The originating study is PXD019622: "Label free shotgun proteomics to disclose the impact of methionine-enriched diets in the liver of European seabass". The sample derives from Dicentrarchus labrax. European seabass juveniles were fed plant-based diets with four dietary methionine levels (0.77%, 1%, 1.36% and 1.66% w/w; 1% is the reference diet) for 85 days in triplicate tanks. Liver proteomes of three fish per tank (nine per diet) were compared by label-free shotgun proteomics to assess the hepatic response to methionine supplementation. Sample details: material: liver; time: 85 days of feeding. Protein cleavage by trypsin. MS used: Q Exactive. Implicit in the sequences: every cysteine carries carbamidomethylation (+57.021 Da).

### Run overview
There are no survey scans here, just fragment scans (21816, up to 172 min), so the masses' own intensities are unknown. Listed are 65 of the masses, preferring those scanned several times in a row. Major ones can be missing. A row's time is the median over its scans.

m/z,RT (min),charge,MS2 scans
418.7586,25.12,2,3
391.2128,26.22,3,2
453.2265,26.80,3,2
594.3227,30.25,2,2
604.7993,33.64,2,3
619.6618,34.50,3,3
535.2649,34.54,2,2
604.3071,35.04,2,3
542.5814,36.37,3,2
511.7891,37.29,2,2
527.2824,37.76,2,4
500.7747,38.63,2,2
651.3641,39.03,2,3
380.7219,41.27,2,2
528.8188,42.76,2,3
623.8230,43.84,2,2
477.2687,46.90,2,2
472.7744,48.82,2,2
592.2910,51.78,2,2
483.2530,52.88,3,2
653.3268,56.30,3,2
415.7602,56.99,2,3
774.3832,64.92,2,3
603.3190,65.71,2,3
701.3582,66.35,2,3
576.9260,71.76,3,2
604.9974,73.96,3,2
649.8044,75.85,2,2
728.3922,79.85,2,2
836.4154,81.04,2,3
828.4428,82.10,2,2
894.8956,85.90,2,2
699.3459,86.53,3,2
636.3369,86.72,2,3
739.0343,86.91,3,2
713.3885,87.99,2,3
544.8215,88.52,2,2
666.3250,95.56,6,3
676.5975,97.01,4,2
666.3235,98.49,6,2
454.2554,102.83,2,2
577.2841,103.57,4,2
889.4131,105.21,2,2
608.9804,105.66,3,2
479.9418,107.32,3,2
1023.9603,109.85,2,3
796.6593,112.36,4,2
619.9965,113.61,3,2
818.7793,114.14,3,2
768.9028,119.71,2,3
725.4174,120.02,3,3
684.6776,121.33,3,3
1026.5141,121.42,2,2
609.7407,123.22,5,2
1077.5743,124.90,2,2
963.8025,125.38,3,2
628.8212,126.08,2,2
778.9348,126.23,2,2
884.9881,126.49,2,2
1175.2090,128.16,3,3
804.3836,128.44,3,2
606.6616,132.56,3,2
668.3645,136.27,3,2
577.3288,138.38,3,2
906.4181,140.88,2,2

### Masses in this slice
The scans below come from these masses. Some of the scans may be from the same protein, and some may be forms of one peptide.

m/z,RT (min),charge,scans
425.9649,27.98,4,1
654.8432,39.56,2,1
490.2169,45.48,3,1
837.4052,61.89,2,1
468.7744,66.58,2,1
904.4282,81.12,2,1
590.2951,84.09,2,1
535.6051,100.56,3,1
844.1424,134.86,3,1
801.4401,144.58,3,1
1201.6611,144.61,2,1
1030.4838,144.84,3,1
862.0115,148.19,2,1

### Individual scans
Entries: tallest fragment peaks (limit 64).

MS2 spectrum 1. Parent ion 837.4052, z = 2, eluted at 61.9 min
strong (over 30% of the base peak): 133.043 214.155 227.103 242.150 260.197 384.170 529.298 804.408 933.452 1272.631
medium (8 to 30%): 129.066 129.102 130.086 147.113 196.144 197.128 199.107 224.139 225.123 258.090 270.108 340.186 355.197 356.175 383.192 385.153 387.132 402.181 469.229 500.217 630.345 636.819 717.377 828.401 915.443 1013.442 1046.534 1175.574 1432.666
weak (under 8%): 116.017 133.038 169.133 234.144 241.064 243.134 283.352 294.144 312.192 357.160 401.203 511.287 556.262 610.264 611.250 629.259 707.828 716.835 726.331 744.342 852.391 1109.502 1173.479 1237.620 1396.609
Candidate sequences:
1. QICPEIESSTPGDIK (confident)
Source protein: Medium-chain acyl-CoA ligase ACSF2, mitochondrial (acsf2, A0A8C4DFY0)
Explained peaks: y(1) = 147.113, y(2) = 260.197, y(5) = 529.298, y(6) = 630.345, y(7) = 717.377, y(8) = 804.408, y(9) = 933.452, y(10) = 1046.534, y(11) = 1175.574, y(12) = 1272.631, y(12)^2 = 636.819, y(13) = 1432.666, y(13)^2 = 716.835, b(2) = 242.150, b(3) = 402.181, y(1)-H2O = 129.102, y(1)-NH3 = 130.086, y(5)-H2O = 511.287, y(9)-H2O = 915.443, y(13)-H2O^2 = 707.828, b(2)-H2O = 224.139, b(2)-NH3 = 225.123, b(3)-H2O = 384.170, b(3)-NH3 = 385.153, b(5)-H2O = 610.264, b(5)-NH3 = 611.250, b(7)-H2O = 852.391, b(13)-H2O = 1396.609, a(2) = 214.155, parent-H2O^2 = 828.401, int. TP = 199.107, int. PE = 227.103, int. EI = 243.134, int. CP = 258.090, int. PGD = 270.108, int. PEI = 340.186, int. PGDI = 383.192, int. CPE = 387.132, int. PEIE = 469.229, int. ICPE = 500.217, int. PEIES = 556.262, imm(C(cam)) = 133.043

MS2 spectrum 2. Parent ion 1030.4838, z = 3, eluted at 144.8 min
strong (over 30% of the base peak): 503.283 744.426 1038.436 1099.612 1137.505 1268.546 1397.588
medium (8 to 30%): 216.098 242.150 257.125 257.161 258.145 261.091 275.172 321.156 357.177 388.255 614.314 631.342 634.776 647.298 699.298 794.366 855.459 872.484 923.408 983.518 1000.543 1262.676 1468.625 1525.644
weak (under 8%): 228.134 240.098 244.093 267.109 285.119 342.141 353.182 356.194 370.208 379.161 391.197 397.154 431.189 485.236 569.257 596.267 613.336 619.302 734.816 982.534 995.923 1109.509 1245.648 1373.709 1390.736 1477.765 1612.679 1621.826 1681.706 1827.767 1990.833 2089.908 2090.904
Candidate sequences:
1. [Gln->pyro-Glu]-QPGMLHFEDVMEAGSSQYVQQLQDLQK (confident)
Source protein: Medium-chain acyl-CoA ligase ACSF2, mitochondrial (acsf2, A0A8C4DFY0)
Explained peaks: y(2) = 275.172, y(3) = 388.255, y(4) = 503.283, y(5) = 631.342, y(6) = 744.426, y(7) = 872.484, y(8) = 1000.543, y(9) = 1099.612, y(10) = 1262.676, y(11) = 1390.736, y(12) = 1477.765, y(14) = 1621.826, b(4) = 397.154, b(6) = 647.298, b(7) = 794.366, b(8) = 923.408, b(9) = 1038.436, b(10) = 1137.505, b(10)^2 = 569.257, b(11) = 1268.546, b(11)^2 = 634.776, b(12) = 1397.588, b(12)^2 = 699.298, b(13) = 1468.625, b(13)^2 = 734.816, b(14) = 1525.644, b(15) = 1612.679, b(17) = 1827.767, b(18) = 1990.833, b(18)^2 = 995.923, b(19) = 2089.908, y(2)-H2O = 257.161, y(2)-NH3 = 258.145, y(5)-H2O = 613.336, y(5)-NH3 = 614.314, y(7)-NH3 = 855.459, y(8)-H2O = 982.534, y(8)-NH3 = 983.518, y(10)-NH3 = 1245.648, y(11)-NH3 = 1373.709, b(16)-H2O = 1681.706, a(6) = 619.302, a(10) = 1109.509, int. SQ = 216.098, int. VQ = 228.134, int. QL = 242.150, int. QD = 244.093, int. QQ = 257.125, int. ME = 261.091, int. VQQ = 356.194, int. LQD = 357.177, int. QQL = 370.208, int. SQY = 379.161, int. QYV = 391.197, int. QLQD = 485.236, b(19)+i = 2090.904

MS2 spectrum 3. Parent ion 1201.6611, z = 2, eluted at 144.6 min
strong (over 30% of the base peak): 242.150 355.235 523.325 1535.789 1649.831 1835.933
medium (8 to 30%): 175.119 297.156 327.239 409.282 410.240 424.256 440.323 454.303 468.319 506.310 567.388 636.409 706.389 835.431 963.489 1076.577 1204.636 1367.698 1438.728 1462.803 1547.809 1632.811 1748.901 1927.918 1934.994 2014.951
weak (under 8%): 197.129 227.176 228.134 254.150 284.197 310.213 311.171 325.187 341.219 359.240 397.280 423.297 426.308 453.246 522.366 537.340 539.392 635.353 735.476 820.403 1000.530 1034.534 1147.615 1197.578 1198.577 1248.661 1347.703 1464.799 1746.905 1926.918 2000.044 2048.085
Candidate sequences:
1. AGIILVSVNPAYQLQEAEFALR (confident)
Source protein: a variant or close relative of Medium-chain acyl-CoA ligase ACSF2, mitochondrial (acsf2, A0A8C4DFY0)
Explained peaks: y(1) = 175.119, y(3) = 359.240, y(4) = 506.310, y(5) = 635.353, y(6) = 706.389, y(7) = 835.431, y(8) = 963.489, y(9) = 1076.577, y(10) = 1204.636, y(11) = 1367.698, y(12) = 1438.728, y(13) = 1535.789, y(14) = 1649.831, y(15) = 1748.901, y(16) = 1835.933, y(17) = 1934.994, y(18) = 2048.085, b(3) = 242.150, b(4) = 355.235, b(5) = 468.319, b(6) = 567.388, y(14)-NH3 = 1632.811, b(7)-H2O = 636.409, b(8)-H2O = 735.476, a(4) = 327.239, a(5) = 440.323, a(6) = 539.392, int. II = 227.176, int. GII = 284.197, int. VNP = 311.171, int. GIIL = 397.280

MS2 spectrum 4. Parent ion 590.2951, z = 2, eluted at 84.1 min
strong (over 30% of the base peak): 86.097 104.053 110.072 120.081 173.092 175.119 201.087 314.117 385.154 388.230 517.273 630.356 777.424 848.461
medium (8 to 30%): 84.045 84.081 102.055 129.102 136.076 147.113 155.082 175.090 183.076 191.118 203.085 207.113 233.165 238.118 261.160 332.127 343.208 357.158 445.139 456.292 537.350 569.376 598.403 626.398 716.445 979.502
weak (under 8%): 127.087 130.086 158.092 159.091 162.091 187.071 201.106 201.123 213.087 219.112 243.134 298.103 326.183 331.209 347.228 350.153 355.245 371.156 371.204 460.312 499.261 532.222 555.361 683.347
Candidate sequences:
1. EAMAFLEGGVR (confident)
Source protein: Medium-chain acyl-CoA ligase ACSF2, mitochondrial (acsf2, A0A8C4DFY0)
Explained peaks: y(1) = 175.119, y(3) = 331.209, y(4) = 388.230, y(5) = 517.273, y(6) = 630.356, y(7) = 777.424, y(8) = 848.461, y(9) = 979.502, b(2) = 201.087, b(3) = 332.127, y(1)-NH3 = 158.092, y(4)-NH3 = 371.204, y(5)-H2O = 499.261, b(2)-H2O = 183.076, b(3)-H2O = 314.117, b(4)-H2O = 385.154, b(5)-H2O = 532.222, a(1) = 102.055, a(2) = 173.092, int. AM-CO = 175.090, int. EG = 187.071, int. AF-CO = 191.118, int. AM = 203.085, int. AF = 219.112, int. FL-CO = 233.165, int. LE = 243.134, int. FL = 261.160, int. MAF = 350.153, imm(E-H2O) = 84.045, imm(L/I) = 86.097, imm(M) = 104.053, imm(F) = 120.081

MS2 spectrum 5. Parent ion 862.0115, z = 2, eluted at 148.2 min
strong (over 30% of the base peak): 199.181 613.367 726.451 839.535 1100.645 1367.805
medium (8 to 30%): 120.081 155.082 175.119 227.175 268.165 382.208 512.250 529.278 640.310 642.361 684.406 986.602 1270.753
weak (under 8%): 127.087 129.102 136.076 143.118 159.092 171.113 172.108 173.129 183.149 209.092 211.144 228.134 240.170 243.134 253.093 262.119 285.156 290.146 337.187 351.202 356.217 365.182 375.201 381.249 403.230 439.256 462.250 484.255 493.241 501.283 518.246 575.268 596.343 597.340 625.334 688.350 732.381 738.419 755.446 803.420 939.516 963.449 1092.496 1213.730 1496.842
Candidate sequences:
1. ILEPGLNFLIPILDR (confident)
Source protein: Stomatin-like protein 2, mitochondrial (A0A8C4HAL1)
Explained peaks: y(1) = 175.119, y(2) = 290.146, y(3) = 403.230, y(5) = 613.367, y(6) = 726.451, y(7) = 839.535, y(8) = 986.602, y(9) = 1100.645, y(10) = 1213.730, y(11) = 1270.753, y(12) = 1367.805, y(12)^2 = 684.406, y(13) = 1496.842, b(2) = 227.175, b(3) = 356.217, y(5)-NH3 = 596.343, a(2) = 199.181, int. PG-CO = 127.087, int. GL-CO = 143.118, int. PG = 155.082, int. GL = 171.113, int. IP-CO = 183.149, int. IP = 211.144, int. LN = 228.134, int. LE = 243.134, int. NF = 262.119, int. PGL = 268.165, int. GLN = 285.156, int. LNF = 375.201, int. PGLN = 382.208, int. PILD = 439.256, int. PGLNF = 529.278, int. PGLNFL = 642.361, imm(F) = 120.081

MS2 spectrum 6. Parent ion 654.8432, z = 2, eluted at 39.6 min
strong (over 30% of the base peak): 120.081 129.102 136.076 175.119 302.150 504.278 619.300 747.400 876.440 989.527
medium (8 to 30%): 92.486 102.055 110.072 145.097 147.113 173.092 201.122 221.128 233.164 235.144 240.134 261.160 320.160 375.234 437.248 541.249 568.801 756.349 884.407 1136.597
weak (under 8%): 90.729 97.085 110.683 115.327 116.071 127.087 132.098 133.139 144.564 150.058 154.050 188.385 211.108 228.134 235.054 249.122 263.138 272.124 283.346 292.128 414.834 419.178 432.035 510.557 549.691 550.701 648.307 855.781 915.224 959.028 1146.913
Candidate sequences:
1. ATFLEKDESIR (confident)
Source protein: Ubiquitin carboxyl-terminal hydrolase (uchl3, A0A8C4DZA0)
Explained peaks: y(1) = 175.119, y(3) = 375.234, y(4) = 504.278, y(5) = 619.300, y(6) = 747.400, y(7) = 876.440, y(8) = 989.527, y(9) = 1136.597, y(9)^2 = 568.801, b(2) = 173.092, b(3) = 320.160, b(3)-H2O = 302.150, a(2) = 145.097, int. SI = 201.122, int. TF-CO = 221.128, int. FL-CO = 233.164, int. TF = 249.122, int. FL = 261.160, imm(E) = 102.055, imm(F) = 120.081

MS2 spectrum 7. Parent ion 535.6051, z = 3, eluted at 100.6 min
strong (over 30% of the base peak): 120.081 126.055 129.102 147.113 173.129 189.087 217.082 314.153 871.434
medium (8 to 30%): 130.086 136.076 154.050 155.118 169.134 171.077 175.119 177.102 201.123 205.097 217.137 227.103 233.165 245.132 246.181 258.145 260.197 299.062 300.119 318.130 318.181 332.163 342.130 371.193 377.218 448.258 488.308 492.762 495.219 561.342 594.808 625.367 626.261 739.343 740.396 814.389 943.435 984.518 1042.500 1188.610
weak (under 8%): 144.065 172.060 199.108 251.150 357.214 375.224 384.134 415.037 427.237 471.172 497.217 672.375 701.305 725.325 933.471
Candidate sequences:
1. SETVGFIMDHLEVK (confident)
Source protein: Medium-chain acyl-CoA ligase ACSF2, mitochondrial (acsf2, A0A8C4DFY0)
Explained peaks: y(1) = 147.113, y(2) = 246.181, y(3) = 375.224, y(4) = 488.308, y(5) = 625.367, y(6) = 740.396, y(7) = 871.434, y(8) = 984.518, y(8)^2 = 492.762, y(10) = 1188.610, y(10)^2 = 594.808, b(2) = 217.082, b(3) = 318.130, y(1)-H2O = 129.102, y(1)-NH3 = 130.086, y(3)-H2O = 357.214, b(3)-H2O = 300.119, a(2) = 189.087, int. TV-CO = 173.129, int. GF-CO = 177.102, int. TV = 201.123, int. GF = 205.097, int. IM-CO = 217.137, int. IM = 245.132, int. HL = 251.150, int. TVG = 258.145, int. GFI = 318.181, int. MDH = 384.134, int. DHLE = 495.219, int. IMDH = 497.217, imm(F) = 120.081

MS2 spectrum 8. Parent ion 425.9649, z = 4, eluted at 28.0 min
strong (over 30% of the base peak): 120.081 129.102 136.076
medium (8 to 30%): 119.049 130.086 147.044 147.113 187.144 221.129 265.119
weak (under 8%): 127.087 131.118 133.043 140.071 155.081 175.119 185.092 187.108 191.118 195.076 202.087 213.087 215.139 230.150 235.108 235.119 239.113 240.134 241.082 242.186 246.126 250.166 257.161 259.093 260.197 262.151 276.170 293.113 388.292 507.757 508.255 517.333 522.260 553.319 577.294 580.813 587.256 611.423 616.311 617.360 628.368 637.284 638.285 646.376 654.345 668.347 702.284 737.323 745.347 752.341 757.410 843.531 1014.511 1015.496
Candidate sequences:
1. YETFKQEEEEKLK (confident)
Source protein: Ubiquitin carboxyl-terminal hydrolase (uchl3, A0A8C4DZA0)
Explained peaks: y(1) = 147.113, y(2) = 260.197, y(3) = 388.292, y(4) = 517.333, y(5) = 646.376, y(9)^2 = 580.813, y(10)^2 = 654.345, b(2) = 293.113, y(1)-H2O = 129.102, y(1)-NH3 = 130.086, y(2)-H2O = 242.186, y(4)-H2O^2 = 250.166, y(5)-H2O = 628.368, y(6)-H2O = 757.410, y(8)-H2O = 1014.511, y(8)-NH3 = 1015.496, y(8)-H2O^2 = 507.757, y(8)-NH3^2 = 508.255, a(2) = 265.119, int. EE-H2O = 241.082, int. KQ = 257.161, int. EE = 259.093, int. FK = 276.170, imm(F) = 120.081, imm(Y) = 136.076

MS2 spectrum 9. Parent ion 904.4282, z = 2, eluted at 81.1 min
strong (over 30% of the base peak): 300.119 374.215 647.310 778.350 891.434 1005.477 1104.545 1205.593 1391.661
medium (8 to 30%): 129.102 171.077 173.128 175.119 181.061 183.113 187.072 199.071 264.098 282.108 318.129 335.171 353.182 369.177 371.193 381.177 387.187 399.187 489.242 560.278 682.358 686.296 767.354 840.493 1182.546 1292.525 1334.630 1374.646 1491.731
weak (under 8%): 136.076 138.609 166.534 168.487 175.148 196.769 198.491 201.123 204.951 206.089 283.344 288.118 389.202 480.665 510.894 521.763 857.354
Candidate sequences:
1. ESTVGETVNLMSADAQR (confident)
Source protein: Canalicular multispecific organic anion transporter 1 (abcc2, A0A8P4K7F6)
Explained peaks: y(1) = 175.119, y(3) = 374.215, y(4) = 489.242, y(5) = 560.278, y(6) = 647.310, y(7) = 778.350, y(8) = 891.434, y(9) = 1005.477, y(10) = 1104.545, y(11) = 1205.593, y(12) = 1334.630, y(13) = 1391.661, b(3) = 318.129, b(2)-H2O = 199.071, b(3)-H2O = 300.119, b(4)-H2O = 399.187, b(7)-H2O = 686.296, int. TV-CO = 173.128, int. TV-H2O = 183.113, int. GE = 187.072, int. TV = 201.123, int. GET = 288.118, int. TVGE = 387.187

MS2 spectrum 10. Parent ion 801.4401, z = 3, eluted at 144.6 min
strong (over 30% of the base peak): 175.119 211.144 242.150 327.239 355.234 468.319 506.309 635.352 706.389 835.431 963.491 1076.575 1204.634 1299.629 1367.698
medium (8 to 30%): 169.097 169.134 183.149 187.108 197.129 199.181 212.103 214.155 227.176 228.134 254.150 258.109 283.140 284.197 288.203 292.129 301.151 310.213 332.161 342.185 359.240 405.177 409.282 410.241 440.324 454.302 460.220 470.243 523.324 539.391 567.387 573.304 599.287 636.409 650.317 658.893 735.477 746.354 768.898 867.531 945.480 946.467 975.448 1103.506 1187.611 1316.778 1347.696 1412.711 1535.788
The same neutral mass as scan 3, in a different charge state and at about the same time. Shared peaks include scan 3's y(5), y(6), y(7), y(8), y(9), y(10), y(11) and y(13).
Candidate sequences:
1. AGIILVSVNPAYQLQEAEFALR (confident)
Source protein: a variant or close relative of Medium-chain acyl-CoA ligase ACSF2, mitochondrial (acsf2, A0A8C4DFY0)
Explained peaks: y(1) = 175.119, y(2) = 288.203, y(3) = 359.240, y(4) = 506.309, y(5) = 635.352, y(6) = 706.389, y(7) = 835.431, y(8) = 963.491, y(9) = 1076.575, y(10) = 1204.634, y(11) = 1367.698, y(13) = 1535.788, b(3) = 242.150, b(4) = 355.234, b(5) = 468.319, b(6) = 567.387, b(9) = 867.531, y(8)-H2O = 945.480, y(8)-NH3 = 946.467, y(10)-NH3 = 1187.611, b(7)-H2O = 636.409, b(8)-H2O = 735.477, a(3) = 214.155, a(4) = 327.239, a(5) = 440.324, a(6) = 539.391, int. PA = 169.097, int. VS = 187.108, int. II-CO = 199.181, int. NP = 212.103, int. II = 227.176, int. QE = 258.109, int. NPA = 283.140, int. GII = 284.197, int. YQ = 292.129, int. SVN = 301.151, int. PAY = 332.161, int. PAYQ = 460.220, int. PAYQL = 573.304

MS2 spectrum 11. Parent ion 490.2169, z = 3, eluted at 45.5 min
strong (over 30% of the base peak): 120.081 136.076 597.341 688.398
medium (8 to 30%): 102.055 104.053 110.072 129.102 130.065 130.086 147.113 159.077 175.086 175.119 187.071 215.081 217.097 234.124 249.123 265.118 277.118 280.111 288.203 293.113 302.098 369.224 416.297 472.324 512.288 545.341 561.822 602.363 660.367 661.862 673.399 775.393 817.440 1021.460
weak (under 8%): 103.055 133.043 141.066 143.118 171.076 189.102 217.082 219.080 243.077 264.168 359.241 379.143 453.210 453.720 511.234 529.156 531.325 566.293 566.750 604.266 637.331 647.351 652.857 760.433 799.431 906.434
Candidate sequences:
1. NFGEDMDDEKLR (confident)
Source protein: a variant or close relative of Polyadenylate-binding protein (LOC127366392, A0A8C4E863)
Explained peaks: y(1) = 175.119, y(2) = 288.203, y(3) = 416.297, y(4) = 545.341, y(5) = 660.367, y(6) = 775.393, y(7) = 906.434, y(7)^2 = 453.720, y(8) = 1021.460, y(8)^2 = 511.234, y(10)^2 = 604.266, y(4)-H2O^2 = 264.168, y(9)-H2O^2 = 566.750, a(2) = 234.124, int. GED = 302.098, imm(E) = 102.055, imm(M) = 104.053, imm(F) = 120.081

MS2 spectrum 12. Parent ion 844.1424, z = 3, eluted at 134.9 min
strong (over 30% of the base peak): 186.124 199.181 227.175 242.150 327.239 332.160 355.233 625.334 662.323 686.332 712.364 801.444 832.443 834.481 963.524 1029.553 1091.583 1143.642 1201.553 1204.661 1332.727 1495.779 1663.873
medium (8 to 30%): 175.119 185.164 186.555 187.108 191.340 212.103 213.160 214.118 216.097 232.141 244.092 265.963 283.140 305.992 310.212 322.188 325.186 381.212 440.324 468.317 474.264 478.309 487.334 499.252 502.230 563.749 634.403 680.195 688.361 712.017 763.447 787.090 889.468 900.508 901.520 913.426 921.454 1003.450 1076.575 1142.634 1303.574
Relative to scan 3, the neutral mass is about 128.10 Da heavier. Shared peaks include scan 3's b(3), b(4) and b(5). Shifted by that mass: that scan's y(3) to 487.334 (y(4) here), y(4) to 634.403 (y(5) here), y(5) to 763.447 (y(6) here), y(6) to 834.481 (y(7) here), y(7) to 963.524 (y(8) here).
Candidate sequences:
1. AGIILVSVNPAYQLQEAEFALRK (confident)
Source protein: a variant or close relative of Medium-chain acyl-CoA ligase ACSF2, mitochondrial (acsf2, A0A8C4DFY0)
Explained peaks: y(4) = 487.334, y(5) = 634.403, y(6) = 763.447, y(7) = 834.481, y(8) = 963.524, y(9) = 1091.583, y(10) = 1204.661, y(11) = 1332.727, y(12) = 1495.779, y(14) = 1663.873, y(14)^2 = 832.443, y(15)^2 = 889.468, b(3) = 242.150, b(4) = 355.233, b(5) = 468.317, a(4) = 327.239, a(5) = 440.324, int. NPA = 283.140, int. PAY = 332.160, int. QLQE = 499.252

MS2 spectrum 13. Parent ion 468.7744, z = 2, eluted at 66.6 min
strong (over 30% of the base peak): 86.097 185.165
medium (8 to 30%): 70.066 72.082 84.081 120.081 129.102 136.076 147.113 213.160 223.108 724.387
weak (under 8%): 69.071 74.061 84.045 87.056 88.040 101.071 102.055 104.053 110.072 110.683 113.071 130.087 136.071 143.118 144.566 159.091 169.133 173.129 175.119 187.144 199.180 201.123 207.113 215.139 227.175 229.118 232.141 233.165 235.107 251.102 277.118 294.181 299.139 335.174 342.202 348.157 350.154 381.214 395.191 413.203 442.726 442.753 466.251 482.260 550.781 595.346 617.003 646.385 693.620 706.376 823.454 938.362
Candidate sequences:
1. IVELTSFK (confident)
Source protein: Sulfotransferase (SULT1C1, E6ZH55)
Explained peaks: y(1) = 147.113, y(2) = 294.181, y(3) = 381.214, y(4) = 482.260, y(5) = 595.346, y(6) = 724.387, y(7) = 823.454, b(2) = 213.160, b(3) = 342.202, y(1)-H2O = 129.102, y(1)-NH3 = 130.087, y(6)-H2O = 706.376, a(2) = 185.165, int. LT-CO = 187.144, int. VE-CO = 201.123, int. SF-CO = 207.113, int. LT = 215.139, int. VE = 229.118, int. SF = 235.107, imm(V) = 72.082, imm(T) = 74.061, imm(E-H2O) = 84.045, imm(K-NH3) = 84.081, imm(L/I) = 86.097, imm(E) = 102.055, imm(F) = 120.081

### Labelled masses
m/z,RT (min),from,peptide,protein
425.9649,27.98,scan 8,YETFKQEEEEKLK,uchl3
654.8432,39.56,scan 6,ATFLEKDESIR,uchl3
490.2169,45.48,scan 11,NFGEDMDDEKLR,a variant or close relative of Polyadenylate-binding protein (A0A8C4E863)
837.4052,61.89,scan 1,QICPEIESSTPGDIK,acsf2
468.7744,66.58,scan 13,IVELTSFK,SULT1C1
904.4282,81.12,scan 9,ESTVGETVNLMSADAQR,abcc2
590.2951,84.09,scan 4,EAMAFLEGGVR,acsf2
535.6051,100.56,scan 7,SETVGFIMDHLEVK,acsf2
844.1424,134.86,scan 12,AGIILVSVNPAYQLQEAEFALRK,a variant or close relative of acsf2
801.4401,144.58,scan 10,AGIILVSVNPAYQLQEAEFALR,a variant or close relative of acsf2
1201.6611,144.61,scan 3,AGIILVSVNPAYQLQEAEFALR,a variant or close relative of acsf2
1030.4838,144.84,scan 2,[Gln->pyro-Glu]-QPGMLHFEDVMEAGSSQYVQQLQDLQK,acsf2
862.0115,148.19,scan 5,ILEPGLNFLIPILDR,"Stomatin-like protein 2, mitochondrial (A0A8C4HAL1)"

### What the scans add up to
- Scans 1, 2, 3, 4, 7, 10 and 12: 6 peptides of Medium-chain acyl-CoA ligase ACSF2, mitochondrial (acsf2, A0A8C4DFY0) or of its close relatives.
- Scans 6 and 8: 2 peptides of Ubiquitin carboxyl-terminal hydrolase (uchl3, A0A8C4DZA0). These scans cover residues 62-74 and 135-145 of its 232 residues.